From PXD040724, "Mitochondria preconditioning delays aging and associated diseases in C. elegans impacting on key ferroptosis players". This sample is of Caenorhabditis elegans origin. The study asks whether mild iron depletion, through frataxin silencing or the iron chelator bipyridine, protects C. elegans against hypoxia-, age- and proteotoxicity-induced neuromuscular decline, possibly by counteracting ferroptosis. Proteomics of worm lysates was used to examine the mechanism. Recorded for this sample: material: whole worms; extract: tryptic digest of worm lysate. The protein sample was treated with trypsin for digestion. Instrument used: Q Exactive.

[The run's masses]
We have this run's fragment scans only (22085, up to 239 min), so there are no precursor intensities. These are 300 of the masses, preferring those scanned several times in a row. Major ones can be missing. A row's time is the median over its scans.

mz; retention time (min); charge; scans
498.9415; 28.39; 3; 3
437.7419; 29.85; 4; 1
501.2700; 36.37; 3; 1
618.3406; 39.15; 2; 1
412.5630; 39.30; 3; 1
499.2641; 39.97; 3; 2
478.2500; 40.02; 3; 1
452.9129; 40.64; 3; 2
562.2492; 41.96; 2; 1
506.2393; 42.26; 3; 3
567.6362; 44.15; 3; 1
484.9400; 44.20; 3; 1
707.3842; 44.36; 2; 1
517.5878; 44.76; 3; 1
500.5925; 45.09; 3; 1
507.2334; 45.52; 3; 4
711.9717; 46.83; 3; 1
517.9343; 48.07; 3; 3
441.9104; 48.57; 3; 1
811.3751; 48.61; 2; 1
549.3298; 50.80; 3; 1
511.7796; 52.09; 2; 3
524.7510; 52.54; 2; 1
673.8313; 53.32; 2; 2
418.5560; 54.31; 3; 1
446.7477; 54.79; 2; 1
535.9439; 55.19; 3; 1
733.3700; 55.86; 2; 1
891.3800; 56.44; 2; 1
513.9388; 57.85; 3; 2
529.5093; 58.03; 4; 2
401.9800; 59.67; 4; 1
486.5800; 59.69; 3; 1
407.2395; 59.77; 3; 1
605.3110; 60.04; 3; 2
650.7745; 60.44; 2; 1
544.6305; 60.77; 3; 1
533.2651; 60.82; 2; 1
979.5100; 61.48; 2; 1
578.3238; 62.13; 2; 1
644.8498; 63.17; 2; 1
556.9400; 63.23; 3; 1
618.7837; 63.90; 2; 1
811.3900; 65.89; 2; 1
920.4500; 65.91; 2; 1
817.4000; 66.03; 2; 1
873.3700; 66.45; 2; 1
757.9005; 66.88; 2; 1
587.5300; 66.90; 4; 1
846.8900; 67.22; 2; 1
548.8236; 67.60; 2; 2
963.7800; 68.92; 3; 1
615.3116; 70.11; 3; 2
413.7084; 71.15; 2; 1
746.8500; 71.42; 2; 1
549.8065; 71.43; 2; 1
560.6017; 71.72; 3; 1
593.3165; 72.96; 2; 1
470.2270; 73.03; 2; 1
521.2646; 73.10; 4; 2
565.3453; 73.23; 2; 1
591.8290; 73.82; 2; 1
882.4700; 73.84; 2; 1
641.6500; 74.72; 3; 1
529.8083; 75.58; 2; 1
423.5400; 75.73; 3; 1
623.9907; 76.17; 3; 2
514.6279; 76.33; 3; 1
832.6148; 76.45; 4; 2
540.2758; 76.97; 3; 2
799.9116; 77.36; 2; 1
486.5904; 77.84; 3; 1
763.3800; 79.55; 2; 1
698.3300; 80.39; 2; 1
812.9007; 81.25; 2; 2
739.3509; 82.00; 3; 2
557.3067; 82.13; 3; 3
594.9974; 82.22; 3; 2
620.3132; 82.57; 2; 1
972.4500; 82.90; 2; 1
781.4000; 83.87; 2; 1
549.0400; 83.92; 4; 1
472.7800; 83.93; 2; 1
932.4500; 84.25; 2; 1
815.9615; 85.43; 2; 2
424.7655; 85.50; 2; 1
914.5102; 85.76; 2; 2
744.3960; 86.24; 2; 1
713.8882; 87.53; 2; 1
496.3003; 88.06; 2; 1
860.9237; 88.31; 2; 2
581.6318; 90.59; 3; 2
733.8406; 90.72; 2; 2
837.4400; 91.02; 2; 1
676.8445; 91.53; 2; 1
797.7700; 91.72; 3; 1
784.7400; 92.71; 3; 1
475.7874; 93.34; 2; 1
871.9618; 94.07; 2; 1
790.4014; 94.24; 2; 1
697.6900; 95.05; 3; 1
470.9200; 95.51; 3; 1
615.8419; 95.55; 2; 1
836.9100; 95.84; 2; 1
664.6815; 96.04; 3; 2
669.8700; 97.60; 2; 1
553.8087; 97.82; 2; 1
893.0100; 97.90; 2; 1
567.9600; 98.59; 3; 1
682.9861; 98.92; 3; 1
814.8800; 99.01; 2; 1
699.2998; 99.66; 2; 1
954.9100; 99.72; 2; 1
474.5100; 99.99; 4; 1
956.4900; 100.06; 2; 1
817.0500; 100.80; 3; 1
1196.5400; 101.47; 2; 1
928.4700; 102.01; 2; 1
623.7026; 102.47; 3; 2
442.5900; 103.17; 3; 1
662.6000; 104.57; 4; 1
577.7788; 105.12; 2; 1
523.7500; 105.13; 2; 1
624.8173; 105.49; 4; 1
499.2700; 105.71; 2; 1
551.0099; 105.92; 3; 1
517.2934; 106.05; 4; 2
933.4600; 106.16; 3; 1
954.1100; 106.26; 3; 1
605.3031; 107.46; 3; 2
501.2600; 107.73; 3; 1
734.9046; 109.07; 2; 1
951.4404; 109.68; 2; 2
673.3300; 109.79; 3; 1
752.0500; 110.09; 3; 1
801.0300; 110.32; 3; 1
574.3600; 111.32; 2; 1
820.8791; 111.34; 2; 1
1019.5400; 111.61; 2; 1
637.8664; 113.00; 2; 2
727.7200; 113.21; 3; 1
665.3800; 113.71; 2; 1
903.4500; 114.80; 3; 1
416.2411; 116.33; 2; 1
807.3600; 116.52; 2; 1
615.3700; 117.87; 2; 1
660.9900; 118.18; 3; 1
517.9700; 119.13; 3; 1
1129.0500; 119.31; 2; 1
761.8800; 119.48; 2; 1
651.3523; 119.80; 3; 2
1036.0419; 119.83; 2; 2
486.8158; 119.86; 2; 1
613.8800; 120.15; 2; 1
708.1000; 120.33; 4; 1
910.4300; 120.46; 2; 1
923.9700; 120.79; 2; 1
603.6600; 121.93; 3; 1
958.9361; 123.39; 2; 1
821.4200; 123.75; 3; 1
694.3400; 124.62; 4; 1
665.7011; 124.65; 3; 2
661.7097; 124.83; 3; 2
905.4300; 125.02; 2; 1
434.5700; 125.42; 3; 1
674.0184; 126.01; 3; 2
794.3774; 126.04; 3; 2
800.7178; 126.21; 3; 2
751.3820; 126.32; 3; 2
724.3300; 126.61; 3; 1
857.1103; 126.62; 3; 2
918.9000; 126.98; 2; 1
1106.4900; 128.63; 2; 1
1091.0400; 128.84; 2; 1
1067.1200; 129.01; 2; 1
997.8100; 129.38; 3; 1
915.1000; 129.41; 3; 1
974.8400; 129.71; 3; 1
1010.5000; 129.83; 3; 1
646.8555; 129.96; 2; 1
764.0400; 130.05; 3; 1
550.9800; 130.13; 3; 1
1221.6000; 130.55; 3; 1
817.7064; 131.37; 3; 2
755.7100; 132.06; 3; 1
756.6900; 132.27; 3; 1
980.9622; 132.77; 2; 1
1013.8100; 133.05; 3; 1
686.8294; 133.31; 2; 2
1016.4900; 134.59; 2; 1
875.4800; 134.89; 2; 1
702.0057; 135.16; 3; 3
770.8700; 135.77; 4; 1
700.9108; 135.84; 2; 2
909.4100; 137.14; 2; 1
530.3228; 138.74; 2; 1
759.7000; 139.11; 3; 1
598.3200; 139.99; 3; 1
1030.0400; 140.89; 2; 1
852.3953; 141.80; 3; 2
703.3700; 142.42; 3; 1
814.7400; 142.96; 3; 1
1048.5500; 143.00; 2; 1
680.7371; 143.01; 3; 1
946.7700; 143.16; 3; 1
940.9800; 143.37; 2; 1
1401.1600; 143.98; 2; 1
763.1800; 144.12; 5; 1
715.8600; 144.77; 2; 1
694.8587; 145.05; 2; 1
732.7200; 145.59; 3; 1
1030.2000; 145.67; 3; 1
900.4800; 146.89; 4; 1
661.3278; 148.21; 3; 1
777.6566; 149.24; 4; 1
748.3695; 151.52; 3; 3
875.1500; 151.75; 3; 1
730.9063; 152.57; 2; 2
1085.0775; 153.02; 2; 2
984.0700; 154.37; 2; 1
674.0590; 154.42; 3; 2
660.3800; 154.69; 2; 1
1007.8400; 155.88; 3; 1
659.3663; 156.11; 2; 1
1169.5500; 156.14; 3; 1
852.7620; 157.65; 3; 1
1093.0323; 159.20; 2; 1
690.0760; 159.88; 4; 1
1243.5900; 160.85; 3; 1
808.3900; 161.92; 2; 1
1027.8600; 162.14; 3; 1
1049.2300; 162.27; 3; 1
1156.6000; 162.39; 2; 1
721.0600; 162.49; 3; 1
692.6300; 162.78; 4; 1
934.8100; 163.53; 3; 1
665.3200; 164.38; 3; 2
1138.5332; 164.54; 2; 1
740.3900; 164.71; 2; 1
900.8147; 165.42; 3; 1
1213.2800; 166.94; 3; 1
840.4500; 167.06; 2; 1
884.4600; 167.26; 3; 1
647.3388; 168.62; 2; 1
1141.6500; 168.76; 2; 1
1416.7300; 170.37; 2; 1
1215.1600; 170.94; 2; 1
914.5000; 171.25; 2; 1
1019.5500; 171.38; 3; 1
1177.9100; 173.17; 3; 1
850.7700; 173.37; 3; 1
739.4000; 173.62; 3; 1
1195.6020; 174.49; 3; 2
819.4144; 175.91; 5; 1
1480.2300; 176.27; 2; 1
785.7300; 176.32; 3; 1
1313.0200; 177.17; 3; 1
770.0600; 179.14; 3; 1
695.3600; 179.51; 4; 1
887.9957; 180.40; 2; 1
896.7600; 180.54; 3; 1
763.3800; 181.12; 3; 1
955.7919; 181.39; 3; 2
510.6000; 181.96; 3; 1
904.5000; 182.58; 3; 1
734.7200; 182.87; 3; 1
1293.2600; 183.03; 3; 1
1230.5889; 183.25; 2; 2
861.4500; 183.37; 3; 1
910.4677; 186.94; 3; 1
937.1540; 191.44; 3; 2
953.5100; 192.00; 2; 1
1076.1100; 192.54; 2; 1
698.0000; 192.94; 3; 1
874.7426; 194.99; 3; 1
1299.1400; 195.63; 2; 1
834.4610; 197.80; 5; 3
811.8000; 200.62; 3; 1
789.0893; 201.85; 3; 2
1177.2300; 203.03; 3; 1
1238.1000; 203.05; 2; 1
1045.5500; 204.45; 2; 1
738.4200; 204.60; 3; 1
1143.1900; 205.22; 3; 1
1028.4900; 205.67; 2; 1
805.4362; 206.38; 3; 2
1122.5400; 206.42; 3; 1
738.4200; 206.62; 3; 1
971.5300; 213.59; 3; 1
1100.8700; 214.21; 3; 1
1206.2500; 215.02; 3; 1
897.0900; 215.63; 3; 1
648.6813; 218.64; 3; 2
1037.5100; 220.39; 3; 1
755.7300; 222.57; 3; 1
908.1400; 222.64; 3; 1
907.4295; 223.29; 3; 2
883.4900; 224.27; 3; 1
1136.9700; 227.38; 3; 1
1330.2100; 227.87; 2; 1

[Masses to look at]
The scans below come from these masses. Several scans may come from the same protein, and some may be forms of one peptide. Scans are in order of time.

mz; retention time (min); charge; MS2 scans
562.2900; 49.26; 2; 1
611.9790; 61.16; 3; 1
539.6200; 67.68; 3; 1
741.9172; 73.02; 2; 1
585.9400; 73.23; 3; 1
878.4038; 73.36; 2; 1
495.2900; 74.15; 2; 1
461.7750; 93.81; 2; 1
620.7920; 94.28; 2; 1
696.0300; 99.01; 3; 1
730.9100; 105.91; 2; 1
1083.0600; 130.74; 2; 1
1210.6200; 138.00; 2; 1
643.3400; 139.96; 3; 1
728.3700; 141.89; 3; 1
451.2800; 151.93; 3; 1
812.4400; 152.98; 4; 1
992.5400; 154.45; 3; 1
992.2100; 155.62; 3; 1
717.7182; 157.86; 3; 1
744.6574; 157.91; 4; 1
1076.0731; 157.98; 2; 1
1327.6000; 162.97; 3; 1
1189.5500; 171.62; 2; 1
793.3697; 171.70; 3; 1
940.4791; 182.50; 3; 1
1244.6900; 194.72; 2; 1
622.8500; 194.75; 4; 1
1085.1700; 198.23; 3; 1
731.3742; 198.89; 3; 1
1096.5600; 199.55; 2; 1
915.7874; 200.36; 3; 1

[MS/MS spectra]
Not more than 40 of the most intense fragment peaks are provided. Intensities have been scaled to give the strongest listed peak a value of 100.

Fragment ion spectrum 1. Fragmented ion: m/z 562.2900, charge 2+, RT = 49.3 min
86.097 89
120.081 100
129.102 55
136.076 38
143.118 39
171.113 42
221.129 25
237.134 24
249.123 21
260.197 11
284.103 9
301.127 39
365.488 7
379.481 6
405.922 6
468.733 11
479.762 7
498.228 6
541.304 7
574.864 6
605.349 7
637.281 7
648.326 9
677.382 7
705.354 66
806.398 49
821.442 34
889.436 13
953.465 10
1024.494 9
Explained peaks: 648.326 = y6+, 705.354 = y7+ +G, 806.398 = y8+ +T, 953.465 = y9+ +F, 1024.494 = y10+ +A, 171.113 = b2+ +VA, 468.733 = y9-NH3++, 143.118 = a2+, 221.129 = internal-FT-CO, 249.123 = internal-FT, 120.081 = immonium F
Rank 1: VAFTGSTEVGR [confident, 99%]
Protein: Aldehyde dehydrogenase domain-containing protein (alh-1, Q20780)

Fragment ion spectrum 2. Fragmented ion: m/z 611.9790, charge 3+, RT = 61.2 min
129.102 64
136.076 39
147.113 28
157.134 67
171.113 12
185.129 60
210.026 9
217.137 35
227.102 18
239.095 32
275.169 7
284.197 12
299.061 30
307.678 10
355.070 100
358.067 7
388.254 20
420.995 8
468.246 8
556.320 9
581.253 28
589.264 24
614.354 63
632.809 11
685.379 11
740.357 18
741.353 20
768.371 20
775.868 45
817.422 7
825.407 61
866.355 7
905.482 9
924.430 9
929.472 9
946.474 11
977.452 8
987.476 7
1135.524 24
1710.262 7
Explained peaks: 147.113 = y1+ +K, 275.169 = y2+ +Q, 388.254 = y3+ +L, 614.354 = y5+ +PE, 307.678 = y5++, 685.379 = y6+ +A, 1135.524 = y10+, 740.357 = y13++ +SEK, 775.868 = y14++ +A, 825.407 = y15++ +V, 185.129 = b2+ +AL, 284.197 = b3+ +V, 129.102 = y1-H2O+, 157.134 = a2+, 171.113 = internal-VA, 227.102 = internal-PE, 468.246 = internal-PELQ, 136.076 = immonium Y
Rank 1: ALVASEKGDDYAPELQK [confident, 99%]
Protein: UV excision repair protein RAD23 (rad-23, Q23451)

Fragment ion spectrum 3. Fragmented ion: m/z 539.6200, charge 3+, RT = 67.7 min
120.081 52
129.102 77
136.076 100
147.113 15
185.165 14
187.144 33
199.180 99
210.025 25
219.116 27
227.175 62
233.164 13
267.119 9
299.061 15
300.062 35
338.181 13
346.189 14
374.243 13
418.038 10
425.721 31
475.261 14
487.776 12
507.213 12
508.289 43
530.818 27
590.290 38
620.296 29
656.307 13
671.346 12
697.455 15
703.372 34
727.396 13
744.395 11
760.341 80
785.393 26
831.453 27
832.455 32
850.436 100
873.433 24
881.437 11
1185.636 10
Explained peaks: 338.181 = y2+ +YR, 508.289 = y4+ +GL, 671.346 = y5+ +Y, 785.393 = y6+ +N, 507.213 = b4+, 620.296 = b5+ +L, 832.455 = b7+ +VL, 881.437 = y7-NH3+, 136.076 = immonium Y
Rank 1: MTHHLVLNYGLYR [confident, 99%]
Protein: Histone deacetylase 1 (hda-1, O17695)

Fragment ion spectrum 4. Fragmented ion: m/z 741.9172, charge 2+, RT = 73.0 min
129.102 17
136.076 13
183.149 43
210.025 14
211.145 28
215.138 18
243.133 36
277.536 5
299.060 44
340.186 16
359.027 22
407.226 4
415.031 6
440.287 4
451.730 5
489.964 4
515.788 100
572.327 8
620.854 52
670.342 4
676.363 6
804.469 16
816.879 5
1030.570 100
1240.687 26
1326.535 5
Explained peaks: 407.226 = y3+ +PYK, 804.469 = y7+, 1030.570 = y9+ +PE, 515.788 = y9++, 572.327 = y10++ +L, 1240.687 = y11+ +P, 620.854 = y11++, 243.133 = b2+ +IE, 340.186 = b3+ +P, 129.102 = y1-H2O+, 676.363 = y12-H2O++, 215.138 = a2+, 183.149 = internal-PL-CO, 211.145 = internal-PL, 136.076 = immonium Y
Rank 1: IEPLPEGAIRPYK [fairly confident, 90%]
Protein: UTP--glucose-1-phosphate uridylyltransferase (rml-1, Q9XUS4)

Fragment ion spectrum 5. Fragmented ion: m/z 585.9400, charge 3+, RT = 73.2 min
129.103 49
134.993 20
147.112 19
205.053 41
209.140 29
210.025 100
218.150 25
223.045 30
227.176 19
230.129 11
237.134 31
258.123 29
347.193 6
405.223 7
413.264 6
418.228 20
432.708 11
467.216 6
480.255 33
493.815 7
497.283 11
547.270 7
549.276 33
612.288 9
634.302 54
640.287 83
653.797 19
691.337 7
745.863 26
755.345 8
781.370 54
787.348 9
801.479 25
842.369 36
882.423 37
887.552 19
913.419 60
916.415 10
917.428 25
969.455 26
Explained peaks: 147.112 = y1+ +K, 218.150 = y2+ +A, 347.193 = y3+ +E, 418.228 = y4+ +A, 547.270 = y5+ +E, 634.302 = y6+ +S, 781.370 = y7+ +F, 882.423 = y8+ +T, 969.455 = y9+ +S, 237.134 = b2+ +HV, 480.255 = b5+ +SVG, 640.287 = b6+ +C[Carbamidomethyl], 787.348 = b7+ +F, 129.103 = y1-H2O+, 432.708 = y8-H2O++, 405.223 = b4-H2O+, 209.140 = a2+, 612.288 = a6+
Rank 1: HVSVGC[Carbamidomethyl]FSTFSEAEAK [confident, 99%]
Protein: UTP--glucose-1-phosphate uridylyltransferase (rml-1, Q9XUS4)

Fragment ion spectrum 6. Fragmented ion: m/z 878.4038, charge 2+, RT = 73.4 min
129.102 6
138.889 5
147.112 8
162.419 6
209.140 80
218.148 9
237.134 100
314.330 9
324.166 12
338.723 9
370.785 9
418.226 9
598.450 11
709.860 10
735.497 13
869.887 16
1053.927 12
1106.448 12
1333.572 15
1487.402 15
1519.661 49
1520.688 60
The same neutral mass as scan 5, at another charge and at about the same time. Recurring here: scan 5's b2+, y1+, y2+ and y4+.
Explained peaks: 147.112 = y1+ +K, 218.148 = y2+ +A, 418.226 = y4+ +AE, 1333.572 = y12+, 1519.661 = y14+ +SV, 237.134 = b2+ +HV, 324.166 = b3+ +S, 129.102 = y1-H2O+, 209.140 = a2+, 869.887 = prec-NH3++
Rank 1: HVSVGC[Carbamidomethyl]FSTFSEAEAK [fairly confident, 90%]
Protein: UTP--glucose-1-phosphate uridylyltransferase (rml-1, Q9XUS4)

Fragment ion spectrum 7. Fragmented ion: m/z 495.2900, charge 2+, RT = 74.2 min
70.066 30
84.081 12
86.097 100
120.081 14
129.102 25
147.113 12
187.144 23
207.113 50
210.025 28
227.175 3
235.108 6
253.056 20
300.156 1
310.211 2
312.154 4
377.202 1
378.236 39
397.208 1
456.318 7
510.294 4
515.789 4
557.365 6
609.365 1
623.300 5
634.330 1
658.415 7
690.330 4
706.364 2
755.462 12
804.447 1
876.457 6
Explained peaks: 147.113 = y1+ +K, 456.318 = y4+ +PLV, 557.365 = y5+ +T, 658.415 = y6+ +T, 755.462 = y7+ +P, 378.236 = y7++, 235.108 = b2+ +SF, 129.102 = y1-H2O+, 207.113 = a2+, 300.156 = internal-PTT, 310.211 = internal-PLV, 397.208 = internal-PTTP, 510.294 = internal-PTTPL, 70.066 = immonium P, 84.081 = immonium K-NH3, 86.097 = immonium L/I, 120.081 = immonium F
Rank 1: SFPTTPLVK [confident, 99%]
Protein: UTP--glucose-1-phosphate uridylyltransferase (rml-1, Q9XUS4)

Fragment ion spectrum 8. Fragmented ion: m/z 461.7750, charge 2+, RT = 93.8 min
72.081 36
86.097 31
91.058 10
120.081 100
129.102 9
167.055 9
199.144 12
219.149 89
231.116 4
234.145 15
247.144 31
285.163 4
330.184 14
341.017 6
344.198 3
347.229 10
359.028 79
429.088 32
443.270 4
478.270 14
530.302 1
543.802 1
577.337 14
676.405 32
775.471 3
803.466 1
Explained peaks: 234.145 = y2+ +SK, 347.229 = y3+ +L, 478.270 = y4+ +M, 577.337 = y5+ +V, 676.405 = y6+ +V, 775.471 = y7+ +V, 247.144 = b2+ +FV, 129.102 = y1-H2O+, 219.149 = a2+, 199.144 = internal-VV, 231.116 = internal-VM, 330.184 = internal-VVM, 344.198 = internal-VML, 443.270 = internal-VVML, 72.081 = immonium V, 86.097 = immonium L/I, 120.081 = immonium F
Rank 1: FVVVMLSK [confident, 99%]
Protein: UV excision repair protein RAD23 (rad-23, Q23451)

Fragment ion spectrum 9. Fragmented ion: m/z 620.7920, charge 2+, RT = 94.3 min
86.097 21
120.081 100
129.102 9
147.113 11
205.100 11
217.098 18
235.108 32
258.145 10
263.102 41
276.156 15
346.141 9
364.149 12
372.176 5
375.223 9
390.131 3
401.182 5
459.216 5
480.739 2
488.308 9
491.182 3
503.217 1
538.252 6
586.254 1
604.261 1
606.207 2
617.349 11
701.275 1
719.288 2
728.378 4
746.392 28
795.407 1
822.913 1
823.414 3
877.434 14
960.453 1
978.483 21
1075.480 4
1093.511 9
Explained peaks: 147.113 = y1+ +K, 276.156 = y2+ +E, 375.223 = y3+ +V, 488.308 = y4+ +L, 617.349 = y5+ +E, 746.392 = y6+ +E, 877.434 = y7+ +M, 978.483 = y8+ +T, 1093.511 = y9+ +D, 263.102 = b2+ +FD, 364.149 = b3+ +T, 129.102 = y1-H2O+, 258.145 = y2-H2O+, 728.378 = y6-H2O+, 480.739 = y8-H2O++, 538.252 = y9-H2O++, 346.141 = b3-H2O+, 235.108 = a2+, 372.176 = internal-EEL, 390.131 = internal-MEE, 491.182 = internal-TMEE, 503.217 = internal-MEEL, 86.097 = immonium L/I, 120.081 = immonium F
Rank 1: FDTMEELVEK [confident, 99%]
Protein: Aldehyde dehydrogenase domain-containing protein (alh-1, Q20780)

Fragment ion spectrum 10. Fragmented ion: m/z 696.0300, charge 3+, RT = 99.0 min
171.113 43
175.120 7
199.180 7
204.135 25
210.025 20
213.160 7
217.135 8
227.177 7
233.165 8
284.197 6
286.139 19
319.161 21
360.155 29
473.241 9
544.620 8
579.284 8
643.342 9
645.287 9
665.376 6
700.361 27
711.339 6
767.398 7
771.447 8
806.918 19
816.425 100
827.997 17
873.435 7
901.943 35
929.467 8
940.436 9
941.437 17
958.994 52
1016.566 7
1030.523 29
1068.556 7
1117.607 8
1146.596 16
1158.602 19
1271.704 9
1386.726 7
Explained peaks: 204.135 = y2+ +GK, 319.161 = y3+ +D, 643.342 = y6+ +PQV, 929.467 = y9+ +TQG, 1030.523 = y10+ +T, 1158.602 = y11+ +K, 1271.704 = y12+ +L, 767.398 = y14++ +FD, 873.435 = y16++ +DP, 901.943 = y17++ +G, 171.113 = b2+ +AV, 284.197 = b3+ +I, 700.361 = b7+, 1386.726 = b13+, 806.918 = y15-H2O++, 213.160 = internal-VI, 286.139 = internal-IGD, 360.155 = internal-DPF, 473.241 = internal-PFDL
Rank 1: AVIGDPFDLKTTQGPQVDGK [confident, 99%]
Protein: Aldehyde dehydrogenase domain-containing protein (alh-1, Q20780)

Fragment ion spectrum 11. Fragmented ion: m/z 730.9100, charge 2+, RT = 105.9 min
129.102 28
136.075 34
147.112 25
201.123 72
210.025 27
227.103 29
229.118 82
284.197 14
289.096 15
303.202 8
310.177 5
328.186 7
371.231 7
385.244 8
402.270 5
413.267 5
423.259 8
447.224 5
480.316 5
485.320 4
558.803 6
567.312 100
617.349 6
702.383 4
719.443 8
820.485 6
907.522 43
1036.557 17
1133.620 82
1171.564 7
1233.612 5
Explained peaks: 147.112 = y1+ +K, 303.202 = y3+ +GV, 402.270 = y4+ +V, 719.443 = y7+ +GFI, 820.485 = y8+ +T, 907.522 = y9+ +S, 1036.557 = y10+ +E, 1133.620 = y11+ +P, 567.312 = y11++, 229.118 = b2+ +EV, 328.186 = b3+ +V, 129.102 = y1-H2O+, 385.244 = y4-NH3+, 558.803 = y11-NH3++, 310.177 = b3-H2O+, 201.123 = a2+, 227.103 = internal-PE
Rank 1: EVVPESTGFIVGVK [fairly confident, 90%]
Protein: NADH:flavin oxidoreductase/NADH oxidase N-terminal domain-containing protein (CELE_ZK742.3, Q23090)

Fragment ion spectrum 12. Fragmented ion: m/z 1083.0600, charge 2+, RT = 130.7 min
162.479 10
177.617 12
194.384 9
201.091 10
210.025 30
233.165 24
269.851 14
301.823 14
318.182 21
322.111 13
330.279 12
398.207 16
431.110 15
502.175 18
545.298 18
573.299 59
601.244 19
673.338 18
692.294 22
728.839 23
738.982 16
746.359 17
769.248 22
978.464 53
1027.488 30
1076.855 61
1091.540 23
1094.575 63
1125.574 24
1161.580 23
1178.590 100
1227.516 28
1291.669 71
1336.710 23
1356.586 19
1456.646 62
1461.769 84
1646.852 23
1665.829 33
Explained peaks: 978.464 = y9+, 1091.540 = y10+ +I, 1178.590 = y11+ +S, 1291.669 = y12+ +L, 1461.769 = y14+ +GI, 1646.852 = y16+ +GQ, 318.182 = b3+ +FIG, 1161.580 = y11-NH3+, 233.165 = a2+
Rank 1: FIGEAGQGILSIENTSAESLK selected as M+1 [fairly confident, 90%]
Protein: NADH:flavin oxidoreductase/NADH oxidase N-terminal domain-containing protein (CELE_ZK742.3, Q23090)

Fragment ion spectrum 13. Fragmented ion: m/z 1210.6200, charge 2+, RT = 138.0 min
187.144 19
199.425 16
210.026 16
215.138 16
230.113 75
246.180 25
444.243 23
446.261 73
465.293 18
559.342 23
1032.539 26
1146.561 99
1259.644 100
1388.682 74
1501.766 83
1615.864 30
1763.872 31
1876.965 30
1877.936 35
Explained peaks: 246.180 = y2+ +VK, 446.261 = y4+ +AE, 559.342 = y5+ +I, 1146.561 = y10+, 1259.644 = y11+ +L, 1501.766 = y13+ +LE, 1763.872 = y15+ +FN[Deamidated], 215.138 = b2+ +TL, 444.243 = b4+ +TQ, 1032.539 = b9+, 1388.682 = b12+ +ELN, 187.144 = a2+, 230.113 = internal-TQ
Rank 1: TLTQVNFN[Deamidated]LELNEDQTIAEVK [leaning, 65%]; TLTQVN[Deamidated]FNLELNEDQTIAEVK [doubtful, 25%]
Protein: UV excision repair protein RAD23 (rad-23, Q23451)

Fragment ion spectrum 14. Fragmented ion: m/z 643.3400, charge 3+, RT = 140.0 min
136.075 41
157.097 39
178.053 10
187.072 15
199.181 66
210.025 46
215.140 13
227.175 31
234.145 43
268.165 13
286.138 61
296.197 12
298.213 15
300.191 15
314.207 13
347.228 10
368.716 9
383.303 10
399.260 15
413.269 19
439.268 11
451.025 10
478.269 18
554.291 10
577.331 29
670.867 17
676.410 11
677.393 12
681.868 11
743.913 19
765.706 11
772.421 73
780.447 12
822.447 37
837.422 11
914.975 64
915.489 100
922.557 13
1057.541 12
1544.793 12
Against scan 8, the neutral mass is about 1005.46 Da heavier. Shared peaks include that scan's y2+, y3+, y4+, y5+ and y6+.
Explained peaks: 234.145 = y2+ +SK, 347.228 = y3+ +L, 478.269 = y4+ +M, 577.331 = y5+ +V, 676.410 = y6+ +V, 922.557 = y8+ +FV, 743.913 = y13++, 772.421 = y14++ +G, 914.975 = y17++ +GEV, 157.097 = b2+ +VG, 286.138 = b3+ +E, 298.213 = internal-VVV
Rank 1: VGEVGFDSSKFVVVMLSK [fairly confident, 90%]
Protein: UV excision repair protein RAD23 (rad-23, Q23451)

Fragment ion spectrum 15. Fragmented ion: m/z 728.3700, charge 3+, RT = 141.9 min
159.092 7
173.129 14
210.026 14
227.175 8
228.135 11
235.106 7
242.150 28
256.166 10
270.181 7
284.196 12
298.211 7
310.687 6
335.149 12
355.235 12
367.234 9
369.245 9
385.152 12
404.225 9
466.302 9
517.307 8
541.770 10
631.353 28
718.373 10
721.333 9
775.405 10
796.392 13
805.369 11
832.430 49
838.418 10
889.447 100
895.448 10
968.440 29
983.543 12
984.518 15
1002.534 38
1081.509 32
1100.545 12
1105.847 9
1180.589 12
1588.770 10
Explained peaks: no ion series assigned
Rank 1: unidentified

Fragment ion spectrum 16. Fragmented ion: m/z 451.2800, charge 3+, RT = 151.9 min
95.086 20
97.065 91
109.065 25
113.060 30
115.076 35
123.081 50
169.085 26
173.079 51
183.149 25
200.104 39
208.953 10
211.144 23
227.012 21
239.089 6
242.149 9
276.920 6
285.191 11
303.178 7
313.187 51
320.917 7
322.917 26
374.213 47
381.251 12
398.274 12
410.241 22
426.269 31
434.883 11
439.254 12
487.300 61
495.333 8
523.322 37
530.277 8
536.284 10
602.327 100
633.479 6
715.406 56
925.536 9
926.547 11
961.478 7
Explained peaks: 303.178 = y2+ +QR, 374.213 = y3+ +A, 487.300 = y4+ +L, 602.327 = y5+ +D, 715.406 = y6+ +L, 925.536 = y8+ +PL, 200.104 = b3+ +AGA, 313.187 = b4+ +L, 426.269 = b5+ +I, 523.322 = b6+ +P, 285.191 = a4+, 398.274 = a5+, 183.149 = internal-IP-CO, 211.144 = internal-IP, 242.149 = internal-GAL, 439.254 = internal-PLLD
Rank 1: AGALIPLLDLAQR selected as M+1 [fairly confident, 90%]
Protein: Probable NADH dehydrogenase [ubiquinone] flavoprotein 2, mitochondrial (nduv-2, Q20719)

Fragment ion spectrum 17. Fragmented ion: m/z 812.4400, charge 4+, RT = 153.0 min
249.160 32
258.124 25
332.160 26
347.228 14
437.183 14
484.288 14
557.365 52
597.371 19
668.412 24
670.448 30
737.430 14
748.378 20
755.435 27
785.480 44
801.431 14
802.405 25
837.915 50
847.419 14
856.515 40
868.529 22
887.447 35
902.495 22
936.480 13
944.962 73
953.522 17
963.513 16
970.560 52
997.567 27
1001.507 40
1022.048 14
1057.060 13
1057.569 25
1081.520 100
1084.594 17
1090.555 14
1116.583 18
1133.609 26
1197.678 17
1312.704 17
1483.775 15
Explained peaks: 347.228 = y3+ +SIK, 557.365 = y5+ +PL, 670.448 = y6+ +L, 785.480 = y7+ +D, 856.515 = y8+ +A, 970.560 = y9+ +N, 1133.609 = y10+ +Y, 484.288 = b4+, 597.371 = b5+ +L, 668.412 = b6+ +A, 755.435 = b7+ +S, 868.529 = b8+ +L, 997.567 = b9+ +E, 1084.594 = b10+ +S, 1197.678 = b11+ +L, 1312.704 = b12+ +D, 1483.775 = b14+ +NG, 936.480 = b17++ +KPY, 1057.060 = b20++ +AVA, 953.522 = y9-NH3+, 1116.583 = y10-NH3+, 737.430 = b7-H2O+, 963.513 = b18-NH3++, 332.160 = internal-PYA, 1057.569 = b20++ isotope
Rank 1: DRVILASLESLDNGKPYAVAYNADLPLSIK selected as M+1 [leaning, 80%]; DRVILASLESLDN[Deamidated]GKPYAVAYNADLPLSIK [doubtful, 20%]
Protein: Aldehyde dehydrogenase domain-containing protein (alh-1, Q20780)

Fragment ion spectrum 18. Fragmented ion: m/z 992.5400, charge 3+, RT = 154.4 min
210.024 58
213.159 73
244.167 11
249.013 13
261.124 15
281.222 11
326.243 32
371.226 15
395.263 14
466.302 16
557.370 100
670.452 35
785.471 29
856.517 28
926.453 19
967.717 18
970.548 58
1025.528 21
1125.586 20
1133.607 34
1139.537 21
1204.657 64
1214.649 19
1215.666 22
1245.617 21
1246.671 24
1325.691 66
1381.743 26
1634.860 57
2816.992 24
Explained peaks: 557.370 = y5+, 670.452 = y6+ +L, 785.471 = y7+ +D, 856.517 = y8+ +A, 970.548 = y9+ +N, 1133.607 = y10+ +Y, 1204.657 = y11+ +A, 1634.860 = y15+, 1025.528 = y19++, 1125.586 = y21++ +SL, 1246.671 = y23++ +LE, 1325.691 = y25++ +AS, 213.159 = b2+ +VI, 326.243 = b3+ +L, 466.302 = b5-H2O+, 261.124 = internal-PY
Rank 1: VILASLESLDN[Deamidated]GKPYAVAYNADLPLSIK [fairly confident, 85%]; anything else [doubtful, 15%]
Protein: Aldehyde dehydrogenase domain-containing protein (alh-1, Q20780)

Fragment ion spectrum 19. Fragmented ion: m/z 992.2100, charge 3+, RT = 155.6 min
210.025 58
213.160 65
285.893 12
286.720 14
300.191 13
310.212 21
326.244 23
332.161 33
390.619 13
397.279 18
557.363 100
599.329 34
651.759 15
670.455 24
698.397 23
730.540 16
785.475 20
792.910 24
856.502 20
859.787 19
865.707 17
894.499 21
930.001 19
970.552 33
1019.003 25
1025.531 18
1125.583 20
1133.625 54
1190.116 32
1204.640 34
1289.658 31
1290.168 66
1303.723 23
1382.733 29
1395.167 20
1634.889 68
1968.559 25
Compared with scan 18, the neutral mass is about 0.99 Da lighter. Shared peaks include that scan's y5+, y6+, y7+, y8+, y9+, y10+, y11+ and y15+.
Explained peaks: 557.363 = y5+, 670.455 = y6+ +L, 785.475 = y7+ +D, 856.502 = y8+ +A, 970.552 = y9+ +N, 1133.625 = y10+ +Y, 1204.640 = y11+ +A, 1303.723 = y12+ +V, 1634.889 = y15+ +PYA, 1289.658 = y24++, 213.160 = b2+ +VI, 326.244 = b3+ +L, 397.279 = b4+ +A, 332.161 = internal-PYA, 1290.168 = y24++ isotope
Rank 1: VILASLESLDNGKPYAVAYNADLPLSIK [fairly confident, 90%]
Protein: Aldehyde dehydrogenase domain-containing protein (alh-1, Q20780)

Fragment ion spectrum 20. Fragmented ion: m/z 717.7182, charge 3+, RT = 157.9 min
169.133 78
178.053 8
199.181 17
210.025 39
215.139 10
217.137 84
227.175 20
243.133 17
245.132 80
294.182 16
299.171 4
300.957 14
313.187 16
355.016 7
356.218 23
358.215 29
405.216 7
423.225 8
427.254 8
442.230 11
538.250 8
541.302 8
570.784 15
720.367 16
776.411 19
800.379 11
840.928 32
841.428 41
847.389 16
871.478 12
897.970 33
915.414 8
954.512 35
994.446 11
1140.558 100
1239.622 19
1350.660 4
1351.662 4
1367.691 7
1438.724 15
Explained peaks: 294.182 = y2+ +FK, 423.225 = y3+ +E, 538.250 = y4+ +D, 800.379 = y6+ +YV, 915.414 = y7+ +D, 1140.558 = y9+ +PK, 570.784 = y9++, 1239.622 = y10+ +V, 1367.691 = y11+ +Q, 1438.724 = y12+ +A, 776.411 = y13++ +I, 840.928 = y14++ +E, 245.132 = b2+ +LM, 358.215 = b3+ +L, 405.216 = y3-H2O+, 1350.660 = y11-NH3+, 217.137 = a2+, 199.181 = internal-LL-CO, 215.139 = internal-LE-CO, 227.175 = internal-LL, 243.133 = internal-LE, 299.171 = internal-AQV, 313.187 = internal-IAQ, 356.218 = internal-LLE, 427.254 = internal-LEIA, 442.230 = internal-EIAQ, 841.428 = y14++ isotope, 1351.662 = y11-NH3+ isotope
Rank 1: LMLLEIAQVPKDYVDEFK [confident, 99%]
Protein: UTP--glucose-1-phosphate uridylyltransferase (rml-1, Q9XUS4)

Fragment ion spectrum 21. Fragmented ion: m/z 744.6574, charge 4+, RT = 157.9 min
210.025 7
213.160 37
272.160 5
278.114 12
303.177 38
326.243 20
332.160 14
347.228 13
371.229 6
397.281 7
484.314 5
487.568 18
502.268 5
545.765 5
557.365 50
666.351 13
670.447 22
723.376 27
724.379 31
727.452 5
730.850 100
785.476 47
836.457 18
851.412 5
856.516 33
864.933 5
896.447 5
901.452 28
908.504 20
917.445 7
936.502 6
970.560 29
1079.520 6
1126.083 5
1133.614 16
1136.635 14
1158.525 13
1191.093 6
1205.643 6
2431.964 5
Explained peaks: 347.228 = y3+ +SIK, 557.365 = y5+ +PL, 670.447 = y6+ +L, 785.476 = y7+ +D, 856.516 = y8+ +A, 970.560 = y9+ +N, 1133.614 = y10+ +Y, 213.160 = b2+ +VI, 326.243 = b3+ +L, 397.281 = b4+ +A, 484.314 = b5+ +S, 836.457 = b16++, 272.160 = internal-LAS, 278.114 = internal-YN, 332.160 = internal-PYA, 502.268 = internal-PYAVA
Rank 1: VILASLESLDNGKPYAVAYNADLPLSIK selected as M+1 [leaning, 70%]; VILASLESLDN[Deamidated]GKPYAVAYNADLPLSIK [doubtful, 20%]
Protein: Aldehyde dehydrogenase domain-containing protein (alh-1, Q20780)

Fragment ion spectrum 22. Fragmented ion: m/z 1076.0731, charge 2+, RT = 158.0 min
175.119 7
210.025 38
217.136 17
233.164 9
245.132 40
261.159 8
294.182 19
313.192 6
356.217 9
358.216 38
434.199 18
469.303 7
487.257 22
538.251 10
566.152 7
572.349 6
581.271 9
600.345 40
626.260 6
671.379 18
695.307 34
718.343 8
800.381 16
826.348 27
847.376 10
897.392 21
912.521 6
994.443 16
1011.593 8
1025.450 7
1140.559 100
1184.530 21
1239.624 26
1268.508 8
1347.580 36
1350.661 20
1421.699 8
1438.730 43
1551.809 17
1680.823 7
The same neutral mass as scan 20, at another charge and at about the same time. Shared peaks include that scan's b2+, b3+, y2+, y4+, y6+, y9+, y10+ and y12+.
Explained peaks: 294.182 = y2+ +FK, 538.251 = y4+ +DE, 800.381 = y6+ +YV, 1140.559 = y9+ +PKD, 1239.624 = y10+ +V, 1438.730 = y12+ +AQ, 1551.809 = y13+ +I, 245.132 = b2+ +LM, 358.216 = b3+ +L, 600.345 = b5+ +LE, 912.521 = b8+ +IAQ, 1011.593 = b9+ +V, 897.392 = y7-H2O+, 1350.661 = y11-NH3+, 1421.699 = y12-NH3+, 217.136 = a2+, 572.349 = a5+, 356.217 = internal-LLE, 469.303 = internal-LLEI, 487.257 = internal-MLLE, 718.343 = internal-PKDYVD
Rank 1: LMLLEIAQVPKDYVDEFK [confident, 99%]
Protein: UTP--glucose-1-phosphate uridylyltransferase (rml-1, Q9XUS4)

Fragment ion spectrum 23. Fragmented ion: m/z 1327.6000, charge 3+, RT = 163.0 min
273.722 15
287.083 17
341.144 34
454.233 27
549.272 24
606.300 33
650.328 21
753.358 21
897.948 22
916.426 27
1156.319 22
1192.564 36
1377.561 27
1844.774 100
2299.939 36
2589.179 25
Explained peaks: 549.272 = y4+, 606.300 = y5+ +G, 753.358 = y6+ +F, 916.426 = y7+ +Y, 1844.774 = y14+, 341.144 = internal-PNE
Rank 1: C[Carbamidomethyl]WTYETSIAVDKEVPNELPYNDYFEYFGPNYR selected as M+1 [tentative, 50%]; C[Carbamidomethyl]WTYETSIAVDKEVPN[Deamidated]ELPYNDYFEYFGPNYR [doubtful, 10%]; anything else [tentative, 40%]
Protein: Histone deacetylase 1 (hda-1, O17695), if the peptide is right

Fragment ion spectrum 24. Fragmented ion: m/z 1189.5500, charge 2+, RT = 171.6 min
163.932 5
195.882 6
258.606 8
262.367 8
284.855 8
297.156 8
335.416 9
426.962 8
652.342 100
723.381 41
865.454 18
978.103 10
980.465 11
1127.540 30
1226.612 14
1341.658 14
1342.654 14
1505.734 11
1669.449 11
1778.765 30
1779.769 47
Explained peaks: 652.342 = y6+, 723.381 = y7+ +A, 865.454 = y9+ +AA, 980.465 = y10+ +D, 1127.540 = y11+ +F, 1226.612 = y12+ +V, 1341.658 = y13+ +D, 1778.765 = y16+ +NC[Carbamidomethyl]Y, 297.156 = b4-H2O+, 1342.654 = y13+ isotope, 1779.769 = y16+ isotope
Rank 1: AGSVWVNC[Carbamidomethyl]YDVFDAAAPFGGFK [fairly confident, 90%]
Protein: Aldehyde dehydrogenase domain-containing protein (alh-1, Q20780)

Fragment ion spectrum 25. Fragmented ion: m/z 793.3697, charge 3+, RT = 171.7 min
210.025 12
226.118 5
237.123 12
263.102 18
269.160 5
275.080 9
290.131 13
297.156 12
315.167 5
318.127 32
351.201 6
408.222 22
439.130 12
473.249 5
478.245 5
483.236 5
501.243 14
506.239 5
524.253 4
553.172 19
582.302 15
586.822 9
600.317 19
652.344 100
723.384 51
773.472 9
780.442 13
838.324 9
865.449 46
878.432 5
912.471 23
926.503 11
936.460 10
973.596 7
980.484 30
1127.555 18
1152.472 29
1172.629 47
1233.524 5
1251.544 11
The same neutral mass as scan 24, in a different charge state and at about the same time. Shared peaks include that scan's y6+, y7+, y9+, y10+ and y11+.
Explained peaks: 351.201 = y3+ +GFK, 408.222 = y4+ +G, 652.344 = y6+ +PF, 723.384 = y7+ +A, 865.449 = y9+ +AA, 980.484 = y10+ +D, 1127.555 = y11+ +F, 315.167 = b4+, 501.243 = b5+ +W, 600.317 = b6+ +V, 1152.472 = b10+, 1251.544 = b11+ +V, 297.156 = b4-H2O+, 483.236 = b5-H2O+, 582.302 = b6-H2O+, 1233.524 = b11-H2O+, 473.249 = a5+, 263.102 = internal-FD, 275.080 = internal-NC[Carbamidomethyl], 439.130 = internal-C[Carbamidomethyl]YD, 506.239 = internal-PFGGF, 553.172 = internal-NC[Carbamidomethyl]YD
Rank 1: AGSVWVNC[Carbamidomethyl]YDVFDAAAPFGGFK [confident, 99%]
Protein: Aldehyde dehydrogenase domain-containing protein (alh-1, Q20780)

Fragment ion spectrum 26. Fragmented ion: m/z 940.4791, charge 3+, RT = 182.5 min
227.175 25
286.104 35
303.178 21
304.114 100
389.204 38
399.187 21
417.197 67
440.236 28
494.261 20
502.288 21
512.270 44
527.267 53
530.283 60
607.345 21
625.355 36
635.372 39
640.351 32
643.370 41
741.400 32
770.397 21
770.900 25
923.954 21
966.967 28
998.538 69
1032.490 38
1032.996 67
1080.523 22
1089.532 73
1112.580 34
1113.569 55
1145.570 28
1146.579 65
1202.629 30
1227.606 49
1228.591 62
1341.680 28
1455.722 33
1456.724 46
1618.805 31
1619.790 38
Explained peaks: 303.178 = y2+ +QR, 440.236 = y3+ +H, 527.267 = y4+ +S, 640.351 = y5+ +L, 741.400 = y6+ +T, 998.538 = y9+ +GSL, 1112.580 = y10+ +N, 1227.606 = y11+ +D, 1455.722 = y13+ +DI, 966.967 = y17++, 1032.490 = y18++ +M, 1145.570 = y20++ +LL, 304.114 = b3+ +TSD, 417.197 = b4+ +L, 530.283 = b5+ +L, 643.370 = b6+ +L, 1080.523 = y19-NH3++, 286.104 = b3-H2O+, 399.187 = b4-H2O+, 512.270 = b5-H2O+, 625.355 = b6-H2O+, 389.204 = a4+, 502.288 = a5+, 227.175 = internal-LL, 1032.996 = y18++ isotope, 1456.724 = y13+ isotope
Rank 1: TSDLLLLMSNLYDIDNGSLTLSHQR [confident, 99%]
Protein: UTP--glucose-1-phosphate uridylyltransferase (rml-1, Q9XUS4)

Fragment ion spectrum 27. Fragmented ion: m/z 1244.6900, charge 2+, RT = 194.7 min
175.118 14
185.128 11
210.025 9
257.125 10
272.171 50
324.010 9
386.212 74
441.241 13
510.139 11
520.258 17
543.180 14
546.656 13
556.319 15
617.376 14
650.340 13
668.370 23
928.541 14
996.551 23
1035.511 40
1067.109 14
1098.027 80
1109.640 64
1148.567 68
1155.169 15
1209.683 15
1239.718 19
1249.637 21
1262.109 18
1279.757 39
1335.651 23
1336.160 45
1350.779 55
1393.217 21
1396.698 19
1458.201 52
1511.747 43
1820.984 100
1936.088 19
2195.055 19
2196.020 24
Explained peaks: 175.118 = y1+ +R, 272.171 = y2+ +P, 386.212 = y3+ +N, 556.319 = y5+ +AV, 996.551 = y9+, 1109.640 = y10+ +L, 1279.757 = y12+ +AV, 1350.779 = y13+ +A, 1820.984 = y17+, 185.128 = b2+ +AL, 668.370 = b6+, 257.125 = internal-QQ, 441.241 = internal-QQLA
Rank 1: ALIQQNPEMLAAVLQQLAAVNPR [fairly confident, 90%]
Protein: UV excision repair protein RAD23 (rad-23, Q23451)

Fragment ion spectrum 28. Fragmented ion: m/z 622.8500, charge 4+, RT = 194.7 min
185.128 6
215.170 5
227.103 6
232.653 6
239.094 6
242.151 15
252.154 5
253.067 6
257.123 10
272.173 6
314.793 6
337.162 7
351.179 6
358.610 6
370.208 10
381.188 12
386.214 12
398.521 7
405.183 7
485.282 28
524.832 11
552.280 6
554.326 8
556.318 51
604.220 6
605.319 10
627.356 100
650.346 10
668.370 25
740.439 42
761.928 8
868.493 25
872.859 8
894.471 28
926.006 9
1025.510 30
Same neutral mass as scan 27, at another charge and at about the same time. Shared peaks include scan 27's b2+, b6+, y2+, y3+ and y5+.
Explained peaks: 272.173 = y2+ +PR, 386.214 = y3+ +N, 485.282 = y4+ +V, 556.318 = y5+ +A, 627.356 = y6+ +A, 740.439 = y7+ +L, 868.493 = y8+ +Q, 185.128 = b2+ +AL, 554.326 = b5+ +IQQ, 668.370 = b6+ +N, 894.471 = b8+ +PE, 1025.510 = b9+ +M, 227.103 = internal-PE, 242.151 = internal-IQ, 257.123 = internal-QQ, 370.208 = internal-IQQ
Rank 1: ALIQQNPEMLAAVLQQLAAVNPR [confident, 99%]
Protein: UV excision repair protein RAD23 (rad-23, Q23451)

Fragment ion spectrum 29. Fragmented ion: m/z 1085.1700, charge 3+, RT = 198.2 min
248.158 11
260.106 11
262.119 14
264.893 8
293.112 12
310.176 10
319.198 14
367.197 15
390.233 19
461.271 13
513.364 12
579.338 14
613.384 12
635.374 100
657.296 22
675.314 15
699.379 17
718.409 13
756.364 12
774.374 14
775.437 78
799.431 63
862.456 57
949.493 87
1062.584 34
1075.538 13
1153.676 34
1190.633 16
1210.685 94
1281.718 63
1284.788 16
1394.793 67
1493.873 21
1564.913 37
Explained peaks: 248.158 = y2+ +TK, 319.198 = y3+ +A, 390.233 = y4+ +A, 461.271 = y5+ +A, 718.409 = y8+ +GSL, 775.437 = y9+ +G, 862.456 = y10+ +S, 949.493 = y11+ +S, 1062.584 = y12+ +L, 1190.633 = y13+ +Q, 262.119 = b2+ +FN
Rank 1: FNVGEDC[Carbamidomethyl]PLFDGLYEFC[Carbamidomethyl]QLSSGGSLAAATK [fairly confident, 90%]
Protein: Histone deacetylase 1 (hda-1, O17695)

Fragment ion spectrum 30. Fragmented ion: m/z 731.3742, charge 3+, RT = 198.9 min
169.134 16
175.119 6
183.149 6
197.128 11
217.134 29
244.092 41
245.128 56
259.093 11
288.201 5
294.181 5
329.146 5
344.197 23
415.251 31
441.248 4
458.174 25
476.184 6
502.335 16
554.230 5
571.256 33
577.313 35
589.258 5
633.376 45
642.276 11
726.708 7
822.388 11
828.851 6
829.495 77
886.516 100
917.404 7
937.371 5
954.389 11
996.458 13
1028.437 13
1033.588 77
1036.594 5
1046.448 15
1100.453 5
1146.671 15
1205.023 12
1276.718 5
Explained peaks: 175.119 = y1+ +R, 288.201 = y2+ +I, 502.335 = y4+ +TI, 633.376 = y5+ +M, 829.495 = y7+ +PV, 415.251 = y7++, 886.516 = y8+ +G, 1033.588 = y9+ +F, 1146.671 = y10+ +I, 244.092 = b2+ +DQ, 476.184 = b4+ +MT, 589.258 = b5+ +I, 917.404 = b8+ +AQE, 1046.448 = b9+ +E, 458.174 = b4-H2O+, 571.256 = b5-H2O+, 1028.437 = b9-H2O+, 169.134 = internal-PV-CO, 197.128 = internal-PV, 259.093 = internal-EE, 329.146 = internal-AQE
Rank 1: DQMTIAQEEIFGPVMTIIR [confident, 99%]
Protein: Aldehyde dehydrogenase domain-containing protein (alh-1, Q20780)

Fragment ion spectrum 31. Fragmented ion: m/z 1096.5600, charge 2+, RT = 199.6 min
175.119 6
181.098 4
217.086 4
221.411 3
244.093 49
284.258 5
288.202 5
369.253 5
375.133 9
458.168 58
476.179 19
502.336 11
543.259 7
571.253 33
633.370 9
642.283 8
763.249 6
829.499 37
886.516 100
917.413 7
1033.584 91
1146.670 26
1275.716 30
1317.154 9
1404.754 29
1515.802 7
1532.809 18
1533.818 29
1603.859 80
Same neutral mass as scan 30, in a different charge state. The peaks in common include that scan's y1+, y2+, y4+, y5+, y7+, y8+, y9+ and y10+.
Explained peaks: 175.119 = y1+ +R, 288.202 = y2+ +I, 502.336 = y4+ +TI, 633.370 = y5+ +M, 829.499 = y7+ +PV, 886.516 = y8+ +G, 1033.584 = y9+ +F, 1146.670 = y10+ +I, 1275.716 = y11+ +E, 1404.754 = y12+ +E, 1532.809 = y13+ +Q, 1603.859 = y14+ +A, 244.093 = b2+ +DQ, 375.133 = b3+ +M, 476.179 = b4+ +T, 917.413 = b8+, 1515.802 = y13-NH3+, 458.168 = b4-H2O+, 571.253 = b5-H2O+, 642.283 = b6-H2O+, 1533.818 = y13+ isotope
Rank 1: DQMTIAQEEIFGPVMTIIR [confident, 99%]
Protein: Aldehyde dehydrogenase domain-containing protein (alh-1, Q20780)

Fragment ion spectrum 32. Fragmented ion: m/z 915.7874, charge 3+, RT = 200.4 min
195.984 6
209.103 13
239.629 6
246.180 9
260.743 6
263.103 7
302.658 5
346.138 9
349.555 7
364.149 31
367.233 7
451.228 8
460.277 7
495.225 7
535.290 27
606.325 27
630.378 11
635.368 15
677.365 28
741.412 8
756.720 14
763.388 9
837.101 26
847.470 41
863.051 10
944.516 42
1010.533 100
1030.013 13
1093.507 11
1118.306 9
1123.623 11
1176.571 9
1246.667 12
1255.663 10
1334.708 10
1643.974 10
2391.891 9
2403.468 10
Explained peaks: 535.290 = y5+, 606.325 = y6+ +A, 677.365 = y7+ +A, 847.470 = y9+ +GL, 1010.533 = y10+ +Y, 1123.623 = y11+ +I, 263.103 = b2+ +FD, 364.149 = b3+ +T, 346.138 = b3-H2O+
Rank 1: FDTMEELVEKANNTIYGLAAGVMTK [fairly confident, 90%]
Protein: Aldehyde dehydrogenase domain-containing protein (alh-1, Q20780)

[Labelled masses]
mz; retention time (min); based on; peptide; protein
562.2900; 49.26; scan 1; VAFTGSTEVGR; alh-1
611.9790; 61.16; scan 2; ALVASEKGDDYAPELQK; rad-23
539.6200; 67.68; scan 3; MTHHLVLNYGLYR; hda-1
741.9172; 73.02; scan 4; IEPLPEGAIRPYK; rml-1
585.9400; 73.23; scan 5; HVSVGC[Carbamidomethyl]FSTFSEAEAK; rml-1
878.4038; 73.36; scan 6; HVSVGC[Carbamidomethyl]FSTFSEAEAK; rml-1
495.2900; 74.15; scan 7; SFPTTPLVK; rml-1
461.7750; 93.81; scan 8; FVVVMLSK; rad-23
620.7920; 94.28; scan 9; FDTMEELVEK; alh-1
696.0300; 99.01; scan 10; AVIGDPFDLKTTQGPQVDGK; alh-1
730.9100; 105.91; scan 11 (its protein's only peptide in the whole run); EVVPESTGFIVGVK; NADH:flavin oxidoreductase/NADH oxidase N-terminal domain-containing protein (Q23090) (rests on one peptide)
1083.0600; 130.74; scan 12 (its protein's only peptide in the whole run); FIGEAGQGILSIENTSAESLK selected as M+1; NADH:flavin oxidoreductase/NADH oxidase N-terminal domain-containing protein (Q23090) (rests on one peptide)
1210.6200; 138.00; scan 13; TLTQVNFN[Deamidated]LELNEDQTIAEVK (site uncertain); rad-23
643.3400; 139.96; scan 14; VGEVGFDSSKFVVVMLSK; rad-23
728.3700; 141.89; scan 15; unknown; -
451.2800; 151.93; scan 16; AGALIPLLDLAQR selected as M+1; nduv-2
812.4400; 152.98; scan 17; DRVILASLESLDNGKPYAVAYNADLPLSIK selected as M+1 (uncertain); alh-1
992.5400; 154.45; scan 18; VILASLESLDN[Deamidated]GKPYAVAYNADLPLSIK; alh-1
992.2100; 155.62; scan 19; VILASLESLDNGKPYAVAYNADLPLSIK; alh-1
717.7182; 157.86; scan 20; LMLLEIAQVPKDYVDEFK; rml-1
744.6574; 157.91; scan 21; VILASLESLDNGKPYAVAYNADLPLSIK selected as M+1 (uncertain); alh-1
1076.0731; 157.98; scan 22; LMLLEIAQVPKDYVDEFK; rml-1
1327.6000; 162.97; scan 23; C[Carbamidomethyl]WTYETSIAVDKEVPNELPYNDYFEYFGPNYR selected as M+1 (only a guess); hda-1, if the peptide is right
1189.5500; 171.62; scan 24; AGSVWVNC[Carbamidomethyl]YDVFDAAAPFGGFK; alh-1
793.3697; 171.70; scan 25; AGSVWVNC[Carbamidomethyl]YDVFDAAAPFGGFK; alh-1
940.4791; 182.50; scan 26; TSDLLLLMSNLYDIDNGSLTLSHQR; rml-1
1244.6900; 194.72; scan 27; ALIQQNPEMLAAVLQQLAAVNPR; rad-23
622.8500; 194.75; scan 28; ALIQQNPEMLAAVLQQLAAVNPR; rad-23
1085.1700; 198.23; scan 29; FNVGEDC[Carbamidomethyl]PLFDGLYEFC[Carbamidomethyl]QLSSGGSLAAATK; hda-1
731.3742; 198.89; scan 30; DQMTIAQEEIFGPVMTIIR; alh-1
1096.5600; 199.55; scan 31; DQMTIAQEEIFGPVMTIIR; alh-1
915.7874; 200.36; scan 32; FDTMEELVEKANNTIYGLAAGVMTK; alh-1

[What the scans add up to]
- Scans 1, 9, 10, 17, 18, 19, 21, 24, 25, 30, 31 and 32: 8 peptides of Aldehyde dehydrogenase domain-containing protein (alh-1, Q20780). These scans cover residues 108-137, 251-261, 339-358, 401-444 and 458-479 of its 510 residues.
- Scans 2, 8, 13, 14, 27 and 28: 5 peptides of UV excision repair protein RAD23 (rad-23, Q23451). These scans cover residues 9-46, 60-77 and 210-232 of its 323 residues.
- Scans 3 and 29: 2 peptides of Histone deacetylase 1 (hda-1, O17695). These scans cover residues 41-53 and 98-127 of its 461 residues. Scan 23 may belong here too.
- Scans 4, 5, 6, 7, 20, 22 and 26: 5 peptides of UTP--glucose-1-phosphate uridylyltransferase (rml-1, Q9XUS4). These scans cover residues 5-20, 82-94, 305-322 and 401-434 of its 511 residues.
- Scans 11 and 12: 2 peptides of NADH:flavin oxidoreductase/NADH oxidase N-terminal domain-containing protein (CELE_ZK742.3, Q23090). These scans cover residues 85-105 and 228-241 of its 447 residues.